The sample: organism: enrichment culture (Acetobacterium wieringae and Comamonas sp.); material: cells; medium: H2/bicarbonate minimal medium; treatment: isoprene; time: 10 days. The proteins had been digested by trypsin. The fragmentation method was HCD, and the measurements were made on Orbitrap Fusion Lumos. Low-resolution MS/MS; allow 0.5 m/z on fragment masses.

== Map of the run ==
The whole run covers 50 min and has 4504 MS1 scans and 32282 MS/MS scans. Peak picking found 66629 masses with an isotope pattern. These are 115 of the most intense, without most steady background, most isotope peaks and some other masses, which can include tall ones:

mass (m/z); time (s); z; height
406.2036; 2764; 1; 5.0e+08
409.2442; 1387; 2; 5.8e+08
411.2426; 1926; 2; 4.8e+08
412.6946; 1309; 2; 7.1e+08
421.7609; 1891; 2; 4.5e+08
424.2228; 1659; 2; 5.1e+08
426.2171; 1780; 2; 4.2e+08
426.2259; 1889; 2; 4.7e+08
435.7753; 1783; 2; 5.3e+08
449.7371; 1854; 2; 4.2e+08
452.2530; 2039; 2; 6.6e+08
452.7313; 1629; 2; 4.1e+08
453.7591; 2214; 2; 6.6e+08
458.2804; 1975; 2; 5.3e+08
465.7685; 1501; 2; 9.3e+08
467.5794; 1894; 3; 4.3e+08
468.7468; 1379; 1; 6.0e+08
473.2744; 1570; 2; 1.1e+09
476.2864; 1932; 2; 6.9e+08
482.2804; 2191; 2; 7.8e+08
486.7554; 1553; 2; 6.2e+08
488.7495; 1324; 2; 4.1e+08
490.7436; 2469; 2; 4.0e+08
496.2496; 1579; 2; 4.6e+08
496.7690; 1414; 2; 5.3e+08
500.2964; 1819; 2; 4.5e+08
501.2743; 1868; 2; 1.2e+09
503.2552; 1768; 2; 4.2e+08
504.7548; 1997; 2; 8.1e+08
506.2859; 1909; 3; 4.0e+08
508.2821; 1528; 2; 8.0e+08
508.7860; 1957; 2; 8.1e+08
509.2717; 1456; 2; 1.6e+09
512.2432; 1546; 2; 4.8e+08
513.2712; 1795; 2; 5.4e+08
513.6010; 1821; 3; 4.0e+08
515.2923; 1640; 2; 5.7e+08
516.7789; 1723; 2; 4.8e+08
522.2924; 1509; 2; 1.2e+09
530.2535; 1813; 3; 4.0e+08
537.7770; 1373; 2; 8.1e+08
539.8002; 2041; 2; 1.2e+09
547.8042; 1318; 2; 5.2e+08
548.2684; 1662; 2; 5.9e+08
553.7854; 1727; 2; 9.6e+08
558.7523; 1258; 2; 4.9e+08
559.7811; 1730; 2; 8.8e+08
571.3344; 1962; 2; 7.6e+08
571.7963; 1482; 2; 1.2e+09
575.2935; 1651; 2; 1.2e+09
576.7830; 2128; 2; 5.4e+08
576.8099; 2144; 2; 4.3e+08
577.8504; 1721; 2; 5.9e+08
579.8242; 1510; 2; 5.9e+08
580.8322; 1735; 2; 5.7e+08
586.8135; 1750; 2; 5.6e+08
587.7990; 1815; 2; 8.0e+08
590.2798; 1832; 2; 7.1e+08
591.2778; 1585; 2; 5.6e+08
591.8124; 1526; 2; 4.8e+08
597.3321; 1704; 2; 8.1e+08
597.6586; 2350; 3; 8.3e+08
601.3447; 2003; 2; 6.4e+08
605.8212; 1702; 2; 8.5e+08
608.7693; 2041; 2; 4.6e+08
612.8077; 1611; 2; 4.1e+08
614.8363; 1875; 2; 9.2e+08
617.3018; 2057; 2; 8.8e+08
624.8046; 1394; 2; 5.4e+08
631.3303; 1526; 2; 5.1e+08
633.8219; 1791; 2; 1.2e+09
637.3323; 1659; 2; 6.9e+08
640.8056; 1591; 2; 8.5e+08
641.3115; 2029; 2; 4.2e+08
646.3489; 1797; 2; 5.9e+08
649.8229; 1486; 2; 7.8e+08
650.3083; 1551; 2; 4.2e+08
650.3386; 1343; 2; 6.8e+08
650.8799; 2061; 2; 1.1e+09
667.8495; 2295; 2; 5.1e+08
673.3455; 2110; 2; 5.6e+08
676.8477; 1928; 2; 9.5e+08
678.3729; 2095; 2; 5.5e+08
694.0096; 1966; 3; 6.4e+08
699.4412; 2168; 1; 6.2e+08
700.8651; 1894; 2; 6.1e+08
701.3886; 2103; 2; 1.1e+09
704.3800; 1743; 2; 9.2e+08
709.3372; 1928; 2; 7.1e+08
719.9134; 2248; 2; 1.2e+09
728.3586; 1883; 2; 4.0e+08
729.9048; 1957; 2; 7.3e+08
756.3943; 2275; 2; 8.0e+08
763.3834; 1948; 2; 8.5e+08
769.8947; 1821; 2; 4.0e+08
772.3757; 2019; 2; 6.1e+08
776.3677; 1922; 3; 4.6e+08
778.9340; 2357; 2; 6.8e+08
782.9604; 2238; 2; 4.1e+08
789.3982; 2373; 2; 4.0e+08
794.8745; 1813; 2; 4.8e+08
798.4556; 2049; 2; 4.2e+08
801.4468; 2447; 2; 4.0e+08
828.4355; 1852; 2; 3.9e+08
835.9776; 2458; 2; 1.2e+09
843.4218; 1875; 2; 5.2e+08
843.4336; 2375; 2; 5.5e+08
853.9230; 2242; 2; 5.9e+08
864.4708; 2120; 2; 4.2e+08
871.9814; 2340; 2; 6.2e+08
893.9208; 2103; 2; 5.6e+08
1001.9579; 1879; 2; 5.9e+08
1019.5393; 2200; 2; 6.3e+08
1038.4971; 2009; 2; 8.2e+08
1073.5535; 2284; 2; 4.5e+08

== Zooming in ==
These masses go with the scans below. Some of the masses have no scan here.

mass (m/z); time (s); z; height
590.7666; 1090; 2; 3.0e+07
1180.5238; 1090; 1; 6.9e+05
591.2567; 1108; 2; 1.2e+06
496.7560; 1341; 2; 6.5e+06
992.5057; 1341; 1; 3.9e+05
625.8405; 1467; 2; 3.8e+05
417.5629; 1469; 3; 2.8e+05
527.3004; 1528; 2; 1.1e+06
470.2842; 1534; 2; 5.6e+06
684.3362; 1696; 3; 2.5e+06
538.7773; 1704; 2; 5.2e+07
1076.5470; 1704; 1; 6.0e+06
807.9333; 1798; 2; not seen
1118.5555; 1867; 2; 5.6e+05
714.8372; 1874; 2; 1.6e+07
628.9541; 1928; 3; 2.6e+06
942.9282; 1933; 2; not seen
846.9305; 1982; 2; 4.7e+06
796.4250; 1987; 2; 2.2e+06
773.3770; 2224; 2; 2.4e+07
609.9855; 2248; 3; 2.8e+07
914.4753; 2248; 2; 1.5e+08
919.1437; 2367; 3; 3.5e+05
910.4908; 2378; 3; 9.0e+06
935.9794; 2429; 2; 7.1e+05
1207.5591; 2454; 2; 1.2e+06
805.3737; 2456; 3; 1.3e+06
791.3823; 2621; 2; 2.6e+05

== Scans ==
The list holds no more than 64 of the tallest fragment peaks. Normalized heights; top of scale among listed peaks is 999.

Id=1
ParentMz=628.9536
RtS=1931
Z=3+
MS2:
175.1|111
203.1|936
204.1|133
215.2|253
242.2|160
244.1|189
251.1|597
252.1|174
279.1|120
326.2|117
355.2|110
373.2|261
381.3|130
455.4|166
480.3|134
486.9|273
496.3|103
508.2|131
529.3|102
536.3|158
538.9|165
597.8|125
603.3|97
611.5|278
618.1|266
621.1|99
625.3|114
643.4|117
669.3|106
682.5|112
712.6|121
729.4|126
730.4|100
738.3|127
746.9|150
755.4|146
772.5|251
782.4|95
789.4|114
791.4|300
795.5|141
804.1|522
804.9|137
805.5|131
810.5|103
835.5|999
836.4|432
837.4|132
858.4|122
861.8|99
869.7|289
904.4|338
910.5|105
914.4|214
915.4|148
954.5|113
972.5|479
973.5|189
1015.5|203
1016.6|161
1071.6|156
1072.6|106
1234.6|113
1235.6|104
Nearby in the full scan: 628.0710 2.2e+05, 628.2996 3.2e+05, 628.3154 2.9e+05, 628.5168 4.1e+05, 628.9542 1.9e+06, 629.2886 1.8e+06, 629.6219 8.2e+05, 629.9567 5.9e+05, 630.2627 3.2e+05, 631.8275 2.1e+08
Best match: FMNEEYVHPIEDYAK - firm, 99%
Peak identities:
m/z 381.3: y3
m/z 496.3: y4
m/z 625.3: y5
m/z 738.3: y6
m/z 835.5: y7
m/z 972.5: y8
m/z 486.9: y8(2+)
m/z 1071.6: y9
m/z 1234.6: y10
m/z 618.1: y10(2+)
m/z 682.5: y11(2+)
m/z 455.4: y11(3+)
m/z 746.9: y12(2+)
m/z 804.1: y13(2+)
m/z 279.1: b2
m/z 251.1: a2
m/z 536.3: y9(2+) or y13(3+)
m/z 836.4: y7+i
m/z 973.5: y8+i
m/z 1072.6: y9+i
m/z 1235.6: y10+i

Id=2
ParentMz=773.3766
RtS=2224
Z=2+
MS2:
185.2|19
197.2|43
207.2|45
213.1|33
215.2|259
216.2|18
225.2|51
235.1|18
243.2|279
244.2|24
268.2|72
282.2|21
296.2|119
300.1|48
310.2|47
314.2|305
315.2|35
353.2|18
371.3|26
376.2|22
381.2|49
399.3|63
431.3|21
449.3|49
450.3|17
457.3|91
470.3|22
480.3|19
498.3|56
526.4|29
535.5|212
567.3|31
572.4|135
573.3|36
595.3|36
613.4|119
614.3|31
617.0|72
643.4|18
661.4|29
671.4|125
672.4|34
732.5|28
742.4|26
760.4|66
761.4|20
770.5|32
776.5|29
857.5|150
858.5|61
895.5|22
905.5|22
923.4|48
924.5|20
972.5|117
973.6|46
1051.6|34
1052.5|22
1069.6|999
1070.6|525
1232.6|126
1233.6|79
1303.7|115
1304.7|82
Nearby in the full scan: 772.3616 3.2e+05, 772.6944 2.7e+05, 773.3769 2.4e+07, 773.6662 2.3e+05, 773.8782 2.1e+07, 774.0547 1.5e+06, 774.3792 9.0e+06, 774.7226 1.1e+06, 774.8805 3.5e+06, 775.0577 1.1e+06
Best match: ELAYPDSVVDFYK - firm, 99%
Peak identities:
m/z 310.2: y2
m/z 457.3: y3
m/z 572.4: y4
m/z 671.4: y5
m/z 770.5: y6
m/z 857.5: y7
m/z 972.5: y8
m/z 1069.6: y9
m/z 535.5: y9(2+)
m/z 1232.6: y10
m/z 617.0: y10(2+)
m/z 1303.7: y11
m/z 243.2: b2
m/z 314.2: b3
m/z 776.5: b7
m/z 1051.6: y9-18
m/z 225.2: b2-18
m/z 296.2: b3-18
m/z 215.2: a2
m/z 449.3: a4
m/z 661.4: a6
m/z 573.3: y4+i
m/z 973.6: y8+i
m/z 1070.6: y9+i
m/z 1233.6: y10+i
m/z 1304.7: y11+i

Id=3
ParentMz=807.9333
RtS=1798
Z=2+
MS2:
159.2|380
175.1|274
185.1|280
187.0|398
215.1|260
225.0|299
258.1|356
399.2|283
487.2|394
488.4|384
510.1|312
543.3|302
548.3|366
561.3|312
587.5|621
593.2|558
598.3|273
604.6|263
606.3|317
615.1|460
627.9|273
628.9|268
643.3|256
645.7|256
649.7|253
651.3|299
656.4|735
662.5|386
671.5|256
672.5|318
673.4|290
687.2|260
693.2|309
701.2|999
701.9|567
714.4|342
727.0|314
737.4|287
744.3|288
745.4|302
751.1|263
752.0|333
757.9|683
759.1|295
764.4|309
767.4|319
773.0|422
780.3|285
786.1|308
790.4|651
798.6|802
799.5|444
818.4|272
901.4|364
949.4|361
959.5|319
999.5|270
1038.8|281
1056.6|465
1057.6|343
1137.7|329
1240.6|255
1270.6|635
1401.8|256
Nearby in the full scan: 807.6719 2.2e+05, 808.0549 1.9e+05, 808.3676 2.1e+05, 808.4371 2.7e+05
Best match: TLTDKGDEVPALVEK - firm, 99%
Peak identities:
m/z 656.4: y6
m/z 999.5: y9
m/z 1056.6: y10
m/z 593.2: y11(2+)
m/z 701.2: y13(2+)
m/z 215.1: b2
m/z 959.5: b9
m/z 1240.6: b12
m/z 737.4: y7-18
m/z 598.3: b6-18
m/z 187.0: a2
m/z 1057.6: y10+i

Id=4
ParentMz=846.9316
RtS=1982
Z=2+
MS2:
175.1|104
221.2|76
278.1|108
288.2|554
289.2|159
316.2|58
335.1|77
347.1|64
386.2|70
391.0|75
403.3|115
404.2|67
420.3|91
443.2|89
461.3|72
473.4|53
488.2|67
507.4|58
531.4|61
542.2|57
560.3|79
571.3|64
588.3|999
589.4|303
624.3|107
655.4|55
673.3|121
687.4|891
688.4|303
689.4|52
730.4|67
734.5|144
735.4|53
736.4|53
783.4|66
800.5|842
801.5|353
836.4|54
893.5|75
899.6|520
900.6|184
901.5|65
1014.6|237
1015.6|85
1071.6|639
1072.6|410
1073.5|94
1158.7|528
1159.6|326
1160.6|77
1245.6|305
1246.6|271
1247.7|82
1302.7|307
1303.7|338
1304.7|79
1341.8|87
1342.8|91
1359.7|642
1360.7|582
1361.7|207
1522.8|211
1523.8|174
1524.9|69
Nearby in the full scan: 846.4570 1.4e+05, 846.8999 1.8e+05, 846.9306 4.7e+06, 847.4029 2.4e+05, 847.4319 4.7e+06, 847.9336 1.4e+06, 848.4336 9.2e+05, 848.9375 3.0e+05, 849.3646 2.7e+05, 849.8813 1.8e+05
Best match: GIYGGSSGDVIVGQDLR - firm, 99%
Peak identities:
m/z 175.1: y1
m/z 288.2: y2
m/z 403.3: y3
m/z 531.4: y4
m/z 588.3: y5
m/z 687.4: y6
m/z 800.5: y7
m/z 899.6: y8
m/z 1014.6: y9
m/z 1071.6: y10
m/z 1158.7: y11
m/z 1245.6: y12
m/z 1302.7: y13
m/z 1359.7: y14
m/z 1522.8: y15
m/z 893.5: b10
m/z 386.2: y3-17
m/z 571.3: y5-17
m/z 783.4: y7-17
m/z 1341.8: y14-18
m/z 1342.8: y14-17
m/z 316.2: b3-18
m/z 420.3: a5
m/z 507.4: a6
m/z 589.4: y5+i
m/z 688.4: y6+i
m/z 801.5: y7+i
m/z 900.6: y8+i
m/z 1015.6: y9+i
m/z 1072.6: y10+i
m/z 1159.6: y11+i
m/z 1246.6: y12+i
m/z 1360.7: y14+i
m/z 1523.8: y15+i

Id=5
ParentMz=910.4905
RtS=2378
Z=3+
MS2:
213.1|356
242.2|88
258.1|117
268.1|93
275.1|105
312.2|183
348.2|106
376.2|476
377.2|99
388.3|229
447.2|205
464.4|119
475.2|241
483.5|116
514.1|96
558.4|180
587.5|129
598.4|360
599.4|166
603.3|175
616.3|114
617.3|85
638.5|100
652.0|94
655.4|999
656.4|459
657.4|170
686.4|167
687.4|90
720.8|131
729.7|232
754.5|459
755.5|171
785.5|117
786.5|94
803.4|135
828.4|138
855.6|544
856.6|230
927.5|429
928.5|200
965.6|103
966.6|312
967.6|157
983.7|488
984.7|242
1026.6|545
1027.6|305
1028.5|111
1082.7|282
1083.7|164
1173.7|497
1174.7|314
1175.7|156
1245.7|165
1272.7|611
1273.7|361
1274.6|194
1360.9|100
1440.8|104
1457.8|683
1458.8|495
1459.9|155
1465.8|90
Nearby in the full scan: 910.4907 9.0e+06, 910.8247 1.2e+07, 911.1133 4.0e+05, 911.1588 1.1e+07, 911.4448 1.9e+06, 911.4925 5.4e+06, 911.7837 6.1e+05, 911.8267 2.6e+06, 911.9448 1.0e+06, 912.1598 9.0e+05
Best match: IKEMNPDVVFVPDYVQTVGPILQK - firm, 99%
Peak identities:
m/z 275.1: y2
m/z 388.3: y3
m/z 598.4: y5
m/z 655.4: y6
m/z 754.5: y7
m/z 855.6: y8
m/z 983.7: y9
m/z 1082.7: y10
m/z 1245.7: y11
m/z 1360.9: y12
m/z 1457.8: y13
m/z 729.7: y13(2+)
m/z 242.2: b2
m/z 616.3: b5
m/z 828.4: b7
m/z 927.5: b8
m/z 464.4: b8(2+)
m/z 1026.6: b9
m/z 514.1: b9(2+)
m/z 1173.7: b10
m/z 587.5: b10(2+)
m/z 1272.7: b11
m/z 258.1: y2-17
m/z 638.5: y6-17
m/z 965.6: y9-18
m/z 966.6: y9-17
m/z 1440.8: y13-17
m/z 656.4: y6+i
m/z 755.5: y7+i
m/z 856.6: y8+i
m/z 928.5: b8+i
m/z 967.6: y9-17+i
m/z 984.7: y9+i
m/z 1027.6: b9+i
m/z 1083.7: y10+i
m/z 1174.7: b10+i
m/z 1273.7: b11+i
m/z 1458.8: y13+i

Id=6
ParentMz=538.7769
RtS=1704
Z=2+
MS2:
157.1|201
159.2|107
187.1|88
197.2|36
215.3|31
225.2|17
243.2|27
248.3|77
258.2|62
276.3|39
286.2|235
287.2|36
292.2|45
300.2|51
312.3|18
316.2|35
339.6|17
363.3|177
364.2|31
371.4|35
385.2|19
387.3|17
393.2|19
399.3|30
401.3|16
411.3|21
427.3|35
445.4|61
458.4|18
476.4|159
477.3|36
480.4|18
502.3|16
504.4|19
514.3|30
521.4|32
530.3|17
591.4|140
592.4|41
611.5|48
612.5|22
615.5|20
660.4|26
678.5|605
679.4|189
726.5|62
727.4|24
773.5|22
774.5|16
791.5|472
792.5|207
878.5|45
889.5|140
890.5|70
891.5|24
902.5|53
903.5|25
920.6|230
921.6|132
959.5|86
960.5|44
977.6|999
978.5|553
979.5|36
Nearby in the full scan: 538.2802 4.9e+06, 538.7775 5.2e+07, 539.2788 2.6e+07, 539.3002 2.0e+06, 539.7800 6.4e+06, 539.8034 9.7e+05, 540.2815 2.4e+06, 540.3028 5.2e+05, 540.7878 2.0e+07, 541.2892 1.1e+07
Best match: VGELSDLSEK - firm, 99%
Peak identities:
m/z 276.3: y2
m/z 363.3: y3
m/z 476.4: y4
m/z 591.4: y5
m/z 678.5: y6
m/z 791.5: y7
m/z 920.6: y8
m/z 977.6: y9
m/z 157.1: b2
m/z 286.2: b3
m/z 399.3: b4
m/z 660.4: y6-18
m/z 959.5: y9-18
m/z 371.4: a4
m/z 364.2: y3+i
m/z 477.3: y4+i
m/z 592.4: y5+i
m/z 679.4: y6+i
m/z 792.5: y7+i
m/z 921.6: y8+i
m/z 978.5: y9+i

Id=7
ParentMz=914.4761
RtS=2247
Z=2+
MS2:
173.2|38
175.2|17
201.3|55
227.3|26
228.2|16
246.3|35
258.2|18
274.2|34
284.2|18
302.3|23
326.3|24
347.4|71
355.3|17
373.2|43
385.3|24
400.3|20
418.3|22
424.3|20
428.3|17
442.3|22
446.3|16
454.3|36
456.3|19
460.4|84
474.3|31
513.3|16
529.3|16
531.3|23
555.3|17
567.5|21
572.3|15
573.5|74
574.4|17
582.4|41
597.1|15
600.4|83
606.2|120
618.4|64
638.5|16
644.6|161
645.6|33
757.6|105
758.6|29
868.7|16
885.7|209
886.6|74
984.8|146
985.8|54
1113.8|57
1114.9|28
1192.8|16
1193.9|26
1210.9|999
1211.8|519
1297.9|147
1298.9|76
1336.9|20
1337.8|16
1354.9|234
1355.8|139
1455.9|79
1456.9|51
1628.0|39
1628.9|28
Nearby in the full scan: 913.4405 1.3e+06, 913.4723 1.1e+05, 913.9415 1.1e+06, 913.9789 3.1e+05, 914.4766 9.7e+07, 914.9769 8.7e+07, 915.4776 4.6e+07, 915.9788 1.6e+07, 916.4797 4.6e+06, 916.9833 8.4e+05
Best match: AEGDTGSPEVQIALLTAR - firm, 99%
Peak identities:
m/z 175.2: y1
m/z 246.3: y2
m/z 347.4: y3
m/z 460.4: y4
m/z 573.5: y5
m/z 644.6: y6
m/z 757.6: y7
m/z 885.7: y8
m/z 984.8: y9
m/z 1113.8: y10
m/z 1210.9: y11
m/z 606.2: y11(2+)
m/z 1297.9: y12
m/z 1354.9: y13
m/z 1455.9: y14
m/z 1628.0: y16
m/z 201.3: b2
m/z 258.2: b3
m/z 373.2: b4
m/z 474.3: b5
m/z 531.3: b6
m/z 618.4: b7
m/z 442.3: y4-18
m/z 868.7: y8-17
m/z 1193.9: y11-17
m/z 1336.9: y13-18
m/z 456.3: b5-18
m/z 513.3: b6-18
m/z 600.4: b7-18
m/z 173.2: a2
m/z 574.4: y5+i
m/z 645.6: y6+i
m/z 758.6: y7+i
m/z 886.6: y8+i
m/z 985.8: y9+i
m/z 1114.9: y10+i
m/z 1211.8: y11+i
m/z 1298.9: y12+i
m/z 1355.8: y13+i
m/z 1456.9: y14+i
m/z 1628.9: y16+i

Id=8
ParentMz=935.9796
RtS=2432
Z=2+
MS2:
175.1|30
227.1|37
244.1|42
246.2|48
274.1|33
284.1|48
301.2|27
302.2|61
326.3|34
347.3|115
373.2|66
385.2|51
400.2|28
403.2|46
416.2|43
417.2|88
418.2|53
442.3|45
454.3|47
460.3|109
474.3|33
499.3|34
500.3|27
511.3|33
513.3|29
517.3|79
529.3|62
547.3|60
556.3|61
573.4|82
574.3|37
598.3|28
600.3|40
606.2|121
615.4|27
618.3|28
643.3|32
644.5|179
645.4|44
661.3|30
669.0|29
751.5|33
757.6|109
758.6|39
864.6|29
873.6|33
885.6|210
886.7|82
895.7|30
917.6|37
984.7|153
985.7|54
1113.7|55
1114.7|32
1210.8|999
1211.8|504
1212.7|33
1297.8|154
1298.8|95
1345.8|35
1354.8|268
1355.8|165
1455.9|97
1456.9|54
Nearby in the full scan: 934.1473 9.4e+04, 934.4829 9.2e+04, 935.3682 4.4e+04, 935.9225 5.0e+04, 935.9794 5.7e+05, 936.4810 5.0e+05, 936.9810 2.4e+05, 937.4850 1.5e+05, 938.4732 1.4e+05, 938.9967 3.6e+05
Against scan 7, the neutral mass is about 43.01 Da heavier. Shared peaks include that scan's y8, y9, y10, y11, y11(2+), y12, y13 and y14. Moved by the same mass: that scan's b2 to 244.1, b3 to 301.2, b4 to 416.2, b5 to 517.3, b7 to 661.3.
Best match: [+43.0058]-AEGDTGSPEVQIALLTAR - fair, 80%; alternatively other - speculative, 20%
Peak identities:
m/z 175.1: y1
m/z 246.2: y2
m/z 347.3: y3
m/z 460.3: y4
m/z 573.4: y5
m/z 644.5: y6
m/z 757.6: y7
m/z 885.6: y8
m/z 984.7: y9
m/z 1113.7: y10
m/z 1210.8: y11
m/z 606.2: y11(2+)
m/z 1297.8: y12
m/z 1354.8: y13
m/z 1455.9: y14
m/z 244.1: b2
m/z 301.2: b3
m/z 416.2: b4
m/z 517.3: b5
m/z 661.3: b7
m/z 442.3: y4-18
m/z 227.1: b2-17
m/z 284.1: b3-17
m/z 499.3: b5-18
m/z 556.3: b6-18
m/z 643.3: b7-18
m/z 645.4: y6+i
m/z 758.6: y7+i
m/z 886.7: y8+i
m/z 985.7: y9+i
m/z 1211.8: y11+i
m/z 1298.8: y12+i
m/z 1355.8: y13+i
m/z 1456.9: y14+i

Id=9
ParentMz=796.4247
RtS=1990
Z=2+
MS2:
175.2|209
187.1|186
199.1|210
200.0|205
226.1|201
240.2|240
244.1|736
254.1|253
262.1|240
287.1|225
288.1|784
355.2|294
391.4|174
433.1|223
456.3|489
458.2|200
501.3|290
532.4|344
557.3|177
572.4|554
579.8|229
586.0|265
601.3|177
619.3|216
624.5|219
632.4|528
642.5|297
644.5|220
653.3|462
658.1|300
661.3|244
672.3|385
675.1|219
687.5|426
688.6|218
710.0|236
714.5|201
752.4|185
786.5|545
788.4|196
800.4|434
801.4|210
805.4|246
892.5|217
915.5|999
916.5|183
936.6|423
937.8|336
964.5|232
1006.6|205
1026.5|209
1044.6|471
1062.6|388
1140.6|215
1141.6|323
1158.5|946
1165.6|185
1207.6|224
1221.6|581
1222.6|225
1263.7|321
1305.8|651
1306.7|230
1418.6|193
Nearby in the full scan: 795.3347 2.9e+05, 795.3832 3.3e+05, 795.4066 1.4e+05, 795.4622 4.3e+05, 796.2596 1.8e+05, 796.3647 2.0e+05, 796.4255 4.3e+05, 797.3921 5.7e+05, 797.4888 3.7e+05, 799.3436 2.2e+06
Best match: ASVIGGTGYAGQELIR - fair, 80%; alternatively other - speculative, 20%
Peak identities:
m/z 175.2: y1
m/z 288.1: y2
m/z 658.1: y5
m/z 786.5: y7
m/z 1006.6: y9
m/z 1221.6: y12
m/z 1062.6: b12
m/z 240.2: b3-18
m/z 788.4: b9-18
m/z 1044.6: b12-18
m/z 1222.6: y12+i

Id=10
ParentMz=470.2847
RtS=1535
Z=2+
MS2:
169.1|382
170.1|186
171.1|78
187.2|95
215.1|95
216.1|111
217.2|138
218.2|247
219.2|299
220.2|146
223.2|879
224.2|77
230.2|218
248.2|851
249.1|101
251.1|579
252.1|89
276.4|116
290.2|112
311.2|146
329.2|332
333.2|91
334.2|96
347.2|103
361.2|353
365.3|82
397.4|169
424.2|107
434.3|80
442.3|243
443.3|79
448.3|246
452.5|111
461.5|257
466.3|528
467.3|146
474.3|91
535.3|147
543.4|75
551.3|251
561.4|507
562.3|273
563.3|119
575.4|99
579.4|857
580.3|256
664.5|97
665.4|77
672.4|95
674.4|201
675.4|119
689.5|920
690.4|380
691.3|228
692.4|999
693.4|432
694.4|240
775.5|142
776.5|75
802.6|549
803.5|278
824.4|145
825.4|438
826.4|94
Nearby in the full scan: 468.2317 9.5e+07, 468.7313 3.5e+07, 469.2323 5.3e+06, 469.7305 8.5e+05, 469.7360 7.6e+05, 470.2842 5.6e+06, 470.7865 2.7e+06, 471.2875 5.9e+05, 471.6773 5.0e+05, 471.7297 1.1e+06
Best match: HINTIITK - firm, 99%
Peak identities:
m/z 248.2: y2
m/z 361.2: y3
m/z 474.3: y4
m/z 575.4: y5
m/z 689.5: y6
m/z 802.6: y7
m/z 251.1: b2
m/z 365.3: b3
m/z 466.3: b4
m/z 579.4: b5
m/z 692.4: b6
m/z 230.2: y2-18
m/z 672.4: y6-17
m/z 347.2: b3-18
m/z 448.3: b4-18
m/z 561.4: b5-18
m/z 674.4: b6-18
m/z 775.5: b7-18
m/z 223.2: a2
m/z 664.5: a6
m/z 461.5: parent-18(2+)
m/z 467.3: b4+i
m/z 580.3: b5+i
m/z 690.4: y6+i
m/z 693.4: b6+i
m/z 803.5: y7+i

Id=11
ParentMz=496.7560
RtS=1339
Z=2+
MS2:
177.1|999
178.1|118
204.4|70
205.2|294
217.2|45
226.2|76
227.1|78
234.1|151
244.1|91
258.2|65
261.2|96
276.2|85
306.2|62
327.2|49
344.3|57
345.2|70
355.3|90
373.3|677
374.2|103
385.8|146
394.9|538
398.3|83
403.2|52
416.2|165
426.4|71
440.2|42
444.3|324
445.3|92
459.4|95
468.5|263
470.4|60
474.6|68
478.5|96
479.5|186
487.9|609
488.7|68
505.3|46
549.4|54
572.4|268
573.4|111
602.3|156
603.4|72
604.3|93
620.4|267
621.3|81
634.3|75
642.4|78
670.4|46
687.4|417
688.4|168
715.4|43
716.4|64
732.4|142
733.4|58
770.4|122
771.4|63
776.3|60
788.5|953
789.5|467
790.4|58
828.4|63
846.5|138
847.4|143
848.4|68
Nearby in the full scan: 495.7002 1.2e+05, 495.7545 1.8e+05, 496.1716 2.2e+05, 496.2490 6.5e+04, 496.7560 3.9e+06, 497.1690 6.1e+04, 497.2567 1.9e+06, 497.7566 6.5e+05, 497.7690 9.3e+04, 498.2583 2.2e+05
Best match: GFTDKAPEK - firm, 99%
Peak identities:
m/z 276.2: y2
m/z 373.3: y3
m/z 444.3: y4
m/z 572.4: y5
m/z 687.4: y6
m/z 344.3: y6(2+)
m/z 788.5: y7
m/z 394.9: y7(2+)
m/z 468.5: y8(2+)
m/z 205.2: b2
m/z 306.2: b3
m/z 549.4: b5
m/z 620.4: b6
m/z 846.5: b8
m/z 258.2: y2-18
m/z 355.3: y3-18
m/z 426.4: y4-18
m/z 670.4: y6-17
m/z 770.4: y7-18
m/z 403.2: b4-18
m/z 602.3: b6-18
m/z 828.4: b8-18
m/z 177.1: a2
m/z 487.9: parent-18(2+)
m/z 374.2: y3+i
m/z 445.3: y4+i
m/z 573.4: y5+i
m/z 621.3: b6+i
m/z 688.4: y6+i
m/z 789.5: y7+i

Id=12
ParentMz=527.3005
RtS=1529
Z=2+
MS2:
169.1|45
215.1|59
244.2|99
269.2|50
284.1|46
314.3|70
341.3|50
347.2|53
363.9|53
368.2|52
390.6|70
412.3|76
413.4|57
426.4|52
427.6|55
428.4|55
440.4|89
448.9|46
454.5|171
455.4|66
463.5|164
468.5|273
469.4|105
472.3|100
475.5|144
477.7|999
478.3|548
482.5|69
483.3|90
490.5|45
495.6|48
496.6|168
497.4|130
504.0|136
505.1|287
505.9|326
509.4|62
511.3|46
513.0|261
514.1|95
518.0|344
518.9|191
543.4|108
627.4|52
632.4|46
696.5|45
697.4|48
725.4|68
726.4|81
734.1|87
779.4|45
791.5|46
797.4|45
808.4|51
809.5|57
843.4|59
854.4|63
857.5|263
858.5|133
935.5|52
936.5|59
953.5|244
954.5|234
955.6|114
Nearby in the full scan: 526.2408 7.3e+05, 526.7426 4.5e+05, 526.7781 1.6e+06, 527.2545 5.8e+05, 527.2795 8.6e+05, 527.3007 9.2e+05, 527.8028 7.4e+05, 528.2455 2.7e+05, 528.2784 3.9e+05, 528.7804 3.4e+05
Best match: VPGEQPVTVK - firm, 98%
Peak identities:
m/z 347.2: y3
m/z 543.4: y5
m/z 857.5: y8
m/z 477.7: y9(2+)
m/z 511.3: b5
m/z 808.4: b8
m/z 428.4: y4-18
m/z 936.5: y9-18
m/z 791.5: b8-17
m/z 169.1: a2
m/z 518.0: parent-18(2+)
m/z 858.5: y8+i

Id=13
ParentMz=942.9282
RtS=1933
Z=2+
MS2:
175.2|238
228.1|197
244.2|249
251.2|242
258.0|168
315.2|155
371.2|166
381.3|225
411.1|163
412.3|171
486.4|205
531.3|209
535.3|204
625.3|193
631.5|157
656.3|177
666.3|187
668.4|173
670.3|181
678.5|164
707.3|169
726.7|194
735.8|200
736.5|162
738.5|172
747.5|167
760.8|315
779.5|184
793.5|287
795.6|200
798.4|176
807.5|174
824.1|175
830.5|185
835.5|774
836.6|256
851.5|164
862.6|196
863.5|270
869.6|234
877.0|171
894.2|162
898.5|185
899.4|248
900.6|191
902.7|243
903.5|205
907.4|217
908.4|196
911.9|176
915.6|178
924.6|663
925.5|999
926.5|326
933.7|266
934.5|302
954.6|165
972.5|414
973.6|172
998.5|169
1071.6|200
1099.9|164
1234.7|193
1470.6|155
Same neutral mass as scan 1, in a different charge state and at about the same time. Recurring here: that scan's y3, y5, y6, y7, y8, y9 and y10.
Best match: FMNEEYVHPIEDYAK - firm, 99%
Peak identities:
m/z 381.3: y3
m/z 625.3: y5
m/z 738.5: y6
m/z 835.5: y7
m/z 972.5: y8
m/z 1071.6: y9
m/z 1234.7: y10
m/z 869.6: y14(2+)
m/z 251.2: a2
m/z 836.6: y7+i
m/z 973.6: y8+i

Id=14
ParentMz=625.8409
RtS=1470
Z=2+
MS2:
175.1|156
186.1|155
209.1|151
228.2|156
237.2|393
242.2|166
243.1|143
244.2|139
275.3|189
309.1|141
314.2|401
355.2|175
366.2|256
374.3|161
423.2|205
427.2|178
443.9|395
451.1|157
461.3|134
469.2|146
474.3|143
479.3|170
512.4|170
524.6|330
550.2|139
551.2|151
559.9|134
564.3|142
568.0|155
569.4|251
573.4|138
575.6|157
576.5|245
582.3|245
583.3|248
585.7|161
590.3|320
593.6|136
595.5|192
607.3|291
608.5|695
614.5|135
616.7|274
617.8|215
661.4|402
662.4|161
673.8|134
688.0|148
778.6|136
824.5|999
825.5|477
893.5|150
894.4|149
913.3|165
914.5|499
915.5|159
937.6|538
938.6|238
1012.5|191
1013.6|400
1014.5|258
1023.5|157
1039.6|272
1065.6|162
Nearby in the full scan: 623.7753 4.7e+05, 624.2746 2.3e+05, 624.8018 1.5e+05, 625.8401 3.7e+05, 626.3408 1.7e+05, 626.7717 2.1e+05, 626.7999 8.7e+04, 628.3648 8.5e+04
Best match: ANQLYATDVKK - firm, 99%
Peak identities:
m/z 275.3: y2
m/z 374.3: y3
m/z 661.4: y6
m/z 824.5: y7
m/z 937.6: y8
m/z 1065.6: y9
m/z 186.1: b2
m/z 314.2: b3
m/z 427.2: b4
m/z 573.4: y5-17 or b5-17
m/z 590.3: y5 or b5
m/z 662.4: y6+i
m/z 825.5: y7+i
m/z 938.6: y8+i

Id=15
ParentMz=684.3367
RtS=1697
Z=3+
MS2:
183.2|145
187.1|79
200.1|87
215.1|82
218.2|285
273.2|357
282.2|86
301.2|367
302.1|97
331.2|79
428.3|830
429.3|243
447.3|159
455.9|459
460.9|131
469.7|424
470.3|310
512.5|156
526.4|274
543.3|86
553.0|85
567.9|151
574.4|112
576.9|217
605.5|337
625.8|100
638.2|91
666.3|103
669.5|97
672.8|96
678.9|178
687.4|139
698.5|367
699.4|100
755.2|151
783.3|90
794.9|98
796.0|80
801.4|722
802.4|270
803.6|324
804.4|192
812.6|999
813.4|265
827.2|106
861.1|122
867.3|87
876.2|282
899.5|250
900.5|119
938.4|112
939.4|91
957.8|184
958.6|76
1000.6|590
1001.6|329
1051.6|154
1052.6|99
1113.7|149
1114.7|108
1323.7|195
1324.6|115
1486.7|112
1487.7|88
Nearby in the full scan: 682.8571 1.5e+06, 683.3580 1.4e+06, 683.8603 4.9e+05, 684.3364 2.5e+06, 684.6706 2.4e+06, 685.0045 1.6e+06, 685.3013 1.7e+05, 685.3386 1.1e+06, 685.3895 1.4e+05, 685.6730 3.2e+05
Best match: HYGNSGANHLTGGELDPIAK - firm, 99%
Peak identities:
m/z 218.2: y2
m/z 331.2: y3
m/z 428.3: y4
m/z 543.3: y5
m/z 899.5: y9
m/z 1000.6: y10
m/z 1113.7: y11
m/z 625.8: y12(2+)
m/z 455.9: y13(3+)
m/z 876.2: y18(2+)
m/z 957.8: y19(2+)
m/z 301.2: b2
m/z 687.4: b7
m/z 801.4: b8
m/z 938.4: b9
m/z 469.7: b9(2+)
m/z 1051.6: b10
m/z 526.4: b10(2+)
m/z 576.9: b11(2+)
m/z 605.5: b12(2+)
m/z 698.5: b14(2+)
m/z 755.2: b15(2+)
m/z 812.6: b16(2+)
m/z 861.1: b17(2+)
m/z 574.4: b17(3+)
m/z 200.1: y2-18
m/z 783.3: b8-18
m/z 567.9: b11-18(2+)
m/z 803.6: b16-18(2+)
m/z 273.2: a2
m/z 429.3: y4+i
m/z 802.4: b8+i
m/z 900.5: y9+i
m/z 1001.6: y10+i
m/z 1052.6: b10+i
m/z 1114.7: y11+i

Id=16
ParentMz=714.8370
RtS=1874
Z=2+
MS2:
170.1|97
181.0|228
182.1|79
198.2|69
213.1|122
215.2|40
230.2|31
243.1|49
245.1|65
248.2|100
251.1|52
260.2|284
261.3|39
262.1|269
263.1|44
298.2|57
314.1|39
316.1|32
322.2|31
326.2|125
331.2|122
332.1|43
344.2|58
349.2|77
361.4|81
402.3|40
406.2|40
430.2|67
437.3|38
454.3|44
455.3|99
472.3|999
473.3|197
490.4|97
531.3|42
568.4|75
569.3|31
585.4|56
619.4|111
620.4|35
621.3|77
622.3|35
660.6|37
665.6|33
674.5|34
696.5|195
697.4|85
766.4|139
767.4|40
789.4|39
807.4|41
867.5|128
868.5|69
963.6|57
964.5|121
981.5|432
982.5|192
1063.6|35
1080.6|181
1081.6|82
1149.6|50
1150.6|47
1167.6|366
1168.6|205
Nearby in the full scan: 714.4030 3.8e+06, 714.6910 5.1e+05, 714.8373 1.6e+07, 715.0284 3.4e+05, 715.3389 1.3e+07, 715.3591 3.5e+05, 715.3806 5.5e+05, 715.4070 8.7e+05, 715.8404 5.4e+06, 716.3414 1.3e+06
Best match: NM[+15.9949]SVNTFEEITK - firm, 99%
Peak identities:
m/z 248.2: y2
m/z 361.4: y3
m/z 490.4: y4
m/z 619.4: y5
m/z 766.4: y6
m/z 867.5: y7
m/z 981.5: y8
m/z 1080.6: y9
m/z 1167.6: y10
m/z 262.1: b2
m/z 349.2: b3
m/z 230.2: y2-18
m/z 344.2: y3-17
m/z 472.3: y4-18
m/z 963.6: y8-18
m/z 964.5: y8-17
m/z 1063.6: y9-17
m/z 1149.6: y10-18
m/z 245.1: b2-17
m/z 331.2: b3-18
m/z 430.2: b4-18
m/z 620.4: y5+i
m/z 767.4: y6+i
m/z 868.5: y7+i
m/z 982.5: y8+i
m/z 1081.6: y9+i
m/z 1168.6: y10+i

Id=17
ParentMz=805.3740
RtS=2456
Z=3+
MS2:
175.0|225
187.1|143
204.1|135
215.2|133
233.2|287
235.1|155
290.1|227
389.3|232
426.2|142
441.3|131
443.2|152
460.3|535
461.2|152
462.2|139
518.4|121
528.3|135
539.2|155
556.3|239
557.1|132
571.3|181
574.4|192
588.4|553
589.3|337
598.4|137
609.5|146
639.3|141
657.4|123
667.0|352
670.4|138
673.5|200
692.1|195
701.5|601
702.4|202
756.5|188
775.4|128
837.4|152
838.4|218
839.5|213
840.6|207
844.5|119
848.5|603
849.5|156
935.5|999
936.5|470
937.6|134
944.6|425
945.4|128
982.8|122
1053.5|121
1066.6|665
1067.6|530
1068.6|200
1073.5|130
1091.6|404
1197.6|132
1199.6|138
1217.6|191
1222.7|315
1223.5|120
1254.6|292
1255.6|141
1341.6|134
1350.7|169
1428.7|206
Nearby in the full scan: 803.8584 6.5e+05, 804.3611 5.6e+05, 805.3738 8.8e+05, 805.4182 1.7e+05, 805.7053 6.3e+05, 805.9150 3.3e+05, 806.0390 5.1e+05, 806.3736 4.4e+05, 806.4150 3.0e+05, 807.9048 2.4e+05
Best match: AANEGLTSGGQSSGMMSFLQGLDR - firm, 99%
Peak identities:
m/z 175.0: y1
m/z 290.1: y2
m/z 460.3: y4
m/z 588.4: y5
m/z 701.5: y6
m/z 848.5: y7
m/z 935.5: y8
m/z 1066.6: y9
m/z 1197.6: y10
m/z 1254.6: y11
m/z 1341.6: y12
m/z 1428.7: y13
m/z 443.2: b5
m/z 556.3: b6
m/z 657.4: b7
m/z 1073.5: b12
m/z 1217.6: b14
m/z 609.5: b14(2+)
m/z 571.3: y5-17
m/z 426.2: b5-17
m/z 539.2: b6-17
m/z 639.3: b7-18
m/z 528.3: a6 or b12-18(2+)
m/z 461.2: y4+i
m/z 702.4: y6+i
m/z 849.5: y7+i
m/z 936.5: y8+i
m/z 1067.6: y9+i
m/z 1255.6: y11+i

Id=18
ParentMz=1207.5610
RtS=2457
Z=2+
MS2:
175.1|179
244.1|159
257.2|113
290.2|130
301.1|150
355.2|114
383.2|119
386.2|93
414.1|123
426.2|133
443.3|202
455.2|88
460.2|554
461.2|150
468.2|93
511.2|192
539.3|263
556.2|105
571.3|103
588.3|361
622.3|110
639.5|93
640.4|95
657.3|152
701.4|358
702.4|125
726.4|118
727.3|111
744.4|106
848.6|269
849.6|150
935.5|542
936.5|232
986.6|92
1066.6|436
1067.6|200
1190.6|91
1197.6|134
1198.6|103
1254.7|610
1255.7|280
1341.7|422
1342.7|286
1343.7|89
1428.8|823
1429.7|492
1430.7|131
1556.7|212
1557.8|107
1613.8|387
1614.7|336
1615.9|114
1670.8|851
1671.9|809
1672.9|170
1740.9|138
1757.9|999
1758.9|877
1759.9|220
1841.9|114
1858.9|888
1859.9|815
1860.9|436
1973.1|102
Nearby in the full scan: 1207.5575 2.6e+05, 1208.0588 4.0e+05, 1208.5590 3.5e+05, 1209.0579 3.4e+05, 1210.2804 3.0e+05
Same neutral mass as scan 17, in a different charge state and at about the same time. The peaks in common include that scan's y6, y7, y8, y9, y10, y11, y12 and y13.
Best match: AANEGLTSGGQSSGMMSFLQGLDR - firm, 99%
Peak identities:
m/z 175.1: y1
m/z 290.2: y2
m/z 460.2: y4
m/z 588.3: y5
m/z 701.4: y6
m/z 848.6: y7
m/z 935.5: y8
m/z 1066.6: y9
m/z 1197.6: y10
m/z 1254.7: y11
m/z 1341.7: y12
m/z 1428.8: y13
m/z 1556.7: y14
m/z 1613.8: y15
m/z 1670.8: y16
m/z 1757.9: y17
m/z 1858.9: y18
m/z 257.2: b3
m/z 386.2: b4
m/z 443.3: b5
m/z 556.2: b6
m/z 657.3: b7
m/z 744.4: b8
m/z 571.3: y5-17
m/z 1740.9: y17-17
m/z 1841.9: y18-17
m/z 426.2: b5-17
m/z 539.3: b6-17
m/z 639.5: b7-18
m/z 640.4: b7-17
m/z 726.4: b8-18
m/z 986.6: b11 or y19(2+)
m/z 461.2: y4+i
m/z 702.4: y6+i
m/z 849.6: y7+i
m/z 936.5: y8+i
m/z 1067.6: y9+i
m/z 1255.7: y11+i
m/z 1342.7: y12+i
m/z 1429.7: y13+i
m/z 1557.8: y14+i
m/z 1614.7: y15+i
m/z 1671.9: y16+i
m/z 1758.9: y17+i
m/z 1859.9: y18+i

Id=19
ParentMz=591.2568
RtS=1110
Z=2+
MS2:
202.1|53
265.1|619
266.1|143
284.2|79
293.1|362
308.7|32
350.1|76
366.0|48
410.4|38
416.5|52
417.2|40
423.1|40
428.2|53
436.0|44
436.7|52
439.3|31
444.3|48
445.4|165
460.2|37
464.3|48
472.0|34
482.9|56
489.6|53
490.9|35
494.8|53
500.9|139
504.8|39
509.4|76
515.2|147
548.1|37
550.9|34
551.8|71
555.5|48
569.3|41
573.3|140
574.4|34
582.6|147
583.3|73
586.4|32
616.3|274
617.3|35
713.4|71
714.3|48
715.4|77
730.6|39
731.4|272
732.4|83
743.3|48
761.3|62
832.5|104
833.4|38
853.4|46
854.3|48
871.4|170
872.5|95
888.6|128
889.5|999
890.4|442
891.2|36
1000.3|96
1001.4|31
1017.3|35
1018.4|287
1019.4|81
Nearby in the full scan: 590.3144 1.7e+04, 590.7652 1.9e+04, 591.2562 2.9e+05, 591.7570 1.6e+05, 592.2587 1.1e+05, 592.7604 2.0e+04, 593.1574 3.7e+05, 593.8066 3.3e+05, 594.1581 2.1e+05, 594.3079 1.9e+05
Best match: YEGTN[+0.9840]TSGSHK - firm, 98%
Peak identities:
m/z 284.2: y2
m/z 428.2: y4
m/z 515.2: y5
m/z 616.3: y6
m/z 308.7: y6(2+)
m/z 731.4: y7
m/z 832.5: y8
m/z 889.5: y9
m/z 445.4: y9(2+)
m/z 293.1: b2
m/z 350.1: b3
m/z 871.4: y9-18
m/z 1000.3: y10-18
m/z 500.9: y10-18(2+)
m/z 548.1: b5-18
m/z 1017.3: b10-18
m/z 265.1: a2
m/z 1018.4: y10 or b10-17
m/z 582.6: parent-18(2+)
m/z 617.3: y6+i
m/z 732.4: y7+i
m/z 833.4: y8+i
m/z 872.5: y9-18+i
m/z 890.4: y9+i

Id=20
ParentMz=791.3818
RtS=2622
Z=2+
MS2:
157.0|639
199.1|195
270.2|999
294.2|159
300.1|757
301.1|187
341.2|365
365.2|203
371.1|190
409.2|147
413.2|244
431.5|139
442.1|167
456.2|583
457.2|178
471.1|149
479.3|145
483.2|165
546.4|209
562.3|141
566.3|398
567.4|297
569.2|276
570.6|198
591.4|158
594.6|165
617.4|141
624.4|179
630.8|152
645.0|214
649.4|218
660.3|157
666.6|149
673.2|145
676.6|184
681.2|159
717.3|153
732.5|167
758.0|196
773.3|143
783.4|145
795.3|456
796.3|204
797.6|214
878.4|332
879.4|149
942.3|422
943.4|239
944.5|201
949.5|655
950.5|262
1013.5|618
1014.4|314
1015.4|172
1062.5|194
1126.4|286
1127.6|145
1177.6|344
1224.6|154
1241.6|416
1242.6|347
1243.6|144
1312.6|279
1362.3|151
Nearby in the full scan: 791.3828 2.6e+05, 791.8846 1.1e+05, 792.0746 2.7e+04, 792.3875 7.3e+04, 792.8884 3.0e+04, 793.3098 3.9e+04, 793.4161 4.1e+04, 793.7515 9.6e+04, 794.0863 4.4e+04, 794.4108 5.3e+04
Best match: [+43.0058]-ILADLAM[+15.9949]NDSNAFK - good, 90%
Peak identities:
m/z 294.2: y2
m/z 365.2: y3
m/z 479.3: y4
m/z 566.3: y5
m/z 681.2: y6
m/z 795.3: y7
m/z 942.3: y8
m/z 1013.5: y9
m/z 1126.4: y10
m/z 1241.6: y11
m/z 1312.6: y12
m/z 157.0: b1
m/z 270.2: b2
m/z 341.2: b3
m/z 456.2: b4
m/z 569.2: b5
m/z 1224.6: y11-17
m/z 457.2: b4+i
m/z 796.3: y7+i
m/z 943.4: y8+i
m/z 1014.4: y9+i
m/z 1127.6: y10+i
m/z 1242.6: y11+i

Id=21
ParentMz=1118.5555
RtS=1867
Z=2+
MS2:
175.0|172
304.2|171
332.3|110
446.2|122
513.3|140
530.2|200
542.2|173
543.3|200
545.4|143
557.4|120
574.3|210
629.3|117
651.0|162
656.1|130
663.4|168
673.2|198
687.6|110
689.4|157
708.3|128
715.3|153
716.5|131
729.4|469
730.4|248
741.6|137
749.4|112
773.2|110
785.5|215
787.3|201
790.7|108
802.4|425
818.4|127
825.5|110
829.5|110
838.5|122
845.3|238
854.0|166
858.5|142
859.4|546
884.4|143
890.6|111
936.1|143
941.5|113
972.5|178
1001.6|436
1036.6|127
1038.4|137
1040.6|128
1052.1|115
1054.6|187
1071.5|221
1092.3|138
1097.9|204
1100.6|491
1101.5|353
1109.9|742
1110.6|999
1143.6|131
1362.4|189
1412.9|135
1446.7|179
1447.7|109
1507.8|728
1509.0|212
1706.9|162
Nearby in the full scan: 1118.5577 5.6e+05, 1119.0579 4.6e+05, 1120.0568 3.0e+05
Best match: RFGTGEAVAFENIDKAPEER - good, 90%
Peak identities:
m/z 175.0: y1
m/z 530.2: y4
m/z 729.4: y6
m/z 1071.5: y9
m/z 859.4: y15(2+)
m/z 1040.6: y19(2+)
m/z 818.4: b8
m/z 1036.6: b10
m/z 1507.8: b14
m/z 1706.9: b16
m/z 854.0: b16(2+)
m/z 513.3: y4-17
m/z 1054.6: y9-17
m/z 304.2: y2 or b2
m/z 1109.9: parent-18(2+)
m/z 730.4: y6+i
m/z 1509.0: b14+i

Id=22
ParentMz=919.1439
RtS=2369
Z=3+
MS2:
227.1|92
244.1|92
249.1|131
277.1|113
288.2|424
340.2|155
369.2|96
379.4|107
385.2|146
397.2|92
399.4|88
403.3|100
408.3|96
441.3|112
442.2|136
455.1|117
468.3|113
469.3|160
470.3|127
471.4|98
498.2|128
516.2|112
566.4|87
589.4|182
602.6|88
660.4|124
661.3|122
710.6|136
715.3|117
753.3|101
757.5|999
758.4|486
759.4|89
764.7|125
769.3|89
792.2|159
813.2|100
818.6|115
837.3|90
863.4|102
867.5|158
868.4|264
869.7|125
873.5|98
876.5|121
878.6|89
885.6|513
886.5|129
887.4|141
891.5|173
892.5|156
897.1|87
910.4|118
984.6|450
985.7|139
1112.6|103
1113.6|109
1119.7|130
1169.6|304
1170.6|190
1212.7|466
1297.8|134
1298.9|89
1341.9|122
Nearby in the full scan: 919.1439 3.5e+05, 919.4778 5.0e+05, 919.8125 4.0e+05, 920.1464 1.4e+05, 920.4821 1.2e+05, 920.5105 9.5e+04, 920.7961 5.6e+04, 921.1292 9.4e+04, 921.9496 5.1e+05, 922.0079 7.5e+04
Best match: YLESGELVIDPLEQGQVQPASVDIR - firm, 99%
Peak identities:
m/z 288.2: y2
m/z 403.3: y3
m/z 589.4: y5
m/z 660.4: y6
m/z 757.5: y7
m/z 379.4: y7(2+)
m/z 885.6: y8
m/z 984.6: y9
m/z 1112.6: y10
m/z 1169.6: y11
m/z 1297.8: y12
m/z 876.5: y16(2+)
m/z 277.1: b2
m/z 891.5: b8
m/z 1119.7: b10
m/z 873.5: b8-18
m/z 867.5: y8-18 or y16-18(2+)
m/z 758.4: y7+i
m/z 985.7: y9+i
m/z 1170.6: y11+i
m/z 1298.9: y12+i

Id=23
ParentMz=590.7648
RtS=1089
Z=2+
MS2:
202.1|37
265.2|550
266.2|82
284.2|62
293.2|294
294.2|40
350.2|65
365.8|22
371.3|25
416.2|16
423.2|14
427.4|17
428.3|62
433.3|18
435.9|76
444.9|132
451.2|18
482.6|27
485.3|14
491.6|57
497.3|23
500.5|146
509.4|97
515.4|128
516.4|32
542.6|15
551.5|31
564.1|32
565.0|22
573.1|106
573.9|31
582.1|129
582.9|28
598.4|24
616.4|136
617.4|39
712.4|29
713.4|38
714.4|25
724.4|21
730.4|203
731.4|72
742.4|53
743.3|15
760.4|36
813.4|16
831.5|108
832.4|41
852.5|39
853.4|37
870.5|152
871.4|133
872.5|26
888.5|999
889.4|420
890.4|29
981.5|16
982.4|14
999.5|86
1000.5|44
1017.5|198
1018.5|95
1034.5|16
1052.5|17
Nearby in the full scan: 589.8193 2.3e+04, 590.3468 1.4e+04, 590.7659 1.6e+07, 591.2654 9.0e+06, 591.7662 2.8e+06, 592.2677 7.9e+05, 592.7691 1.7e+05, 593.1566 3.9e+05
Relative to scan 19, the neutral mass is about 0.98 Da lighter. Shared peaks include that scan's b2, b3, y2, y4, y5 and y6.
Best match: YEGTNTSGSHK - firm, 99%
Peak identities:
m/z 284.2: y2
m/z 371.3: y3
m/z 428.3: y4
m/z 515.4: y5
m/z 616.4: y6
m/z 730.4: y7
m/z 365.8: y7(2+)
m/z 831.5: y8
m/z 888.5: y9
m/z 444.9: y9(2+)
m/z 1017.5: y10
m/z 509.4: y10(2+)
m/z 293.2: b2
m/z 350.2: b3
m/z 451.2: b4
m/z 1034.5: b10
m/z 497.3: y5-18
m/z 598.4: y6-18
m/z 712.4: y7-18
m/z 713.4: y7-17
m/z 813.4: y8-18
m/z 870.5: y9-18
m/z 999.5: y10-18
m/z 500.5: y10-18(2+)
m/z 433.3: b4-18
m/z 265.2: a2
m/z 582.1: parent-18(2+)
m/z 516.4: y5+i
m/z 617.4: y6+i
m/z 731.4: y7+i
m/z 832.4: y8+i
m/z 889.4: y9+i
m/z 1018.5: y10+i

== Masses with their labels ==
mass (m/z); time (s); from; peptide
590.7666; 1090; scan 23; YEGTNTSGSHK
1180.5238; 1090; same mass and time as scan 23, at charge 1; YEGTNTSGSHK
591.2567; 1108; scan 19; YEGTN[+0.9840]TSGSHK
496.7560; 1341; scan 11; GFTDKAPEK
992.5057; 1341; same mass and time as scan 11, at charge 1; GFTDKAPEK
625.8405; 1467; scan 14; ANQLYATDVKK
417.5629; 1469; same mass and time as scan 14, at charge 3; ANQLYATDVKK
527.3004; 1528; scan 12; VPGEQPVTVK
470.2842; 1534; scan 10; HINTIITK
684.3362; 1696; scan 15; HYGNSGANHLTGGELDPIAK
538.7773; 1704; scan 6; VGELSDLSEK
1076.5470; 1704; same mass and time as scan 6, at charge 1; VGELSDLSEK
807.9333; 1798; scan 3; TLTDKGDEVPALVEK
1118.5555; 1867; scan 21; RFGTGEAVAFENIDKAPEER
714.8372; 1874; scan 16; NM[+15.9949]SVNTFEEITK
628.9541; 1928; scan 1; FMNEEYVHPIEDYAK
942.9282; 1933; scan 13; FMNEEYVHPIEDYAK
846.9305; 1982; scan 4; GIYGGSSGDVIVGQDLR
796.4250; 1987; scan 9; ASVIGGTGYAGQELIR (uncertain)
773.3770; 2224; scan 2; ELAYPDSVVDFYK
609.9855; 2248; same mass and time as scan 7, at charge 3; AEGDTGSPEVQIALLTAR
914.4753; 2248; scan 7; AEGDTGSPEVQIALLTAR
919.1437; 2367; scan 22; YLESGELVIDPLEQGQVQPASVDIR
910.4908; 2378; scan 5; IKEMNPDVVFVPDYVQTVGPILQK
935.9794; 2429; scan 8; [+43.0058]-AEGDTGSPEVQIALLTAR (uncertain)
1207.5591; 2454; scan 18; AANEGLTSGGQSSGMMSFLQGLDR
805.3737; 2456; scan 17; AANEGLTSGGQSSGMMSFLQGLDR
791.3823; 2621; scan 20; [+43.0058]-ILADLAM[+15.9949]NDSNAFK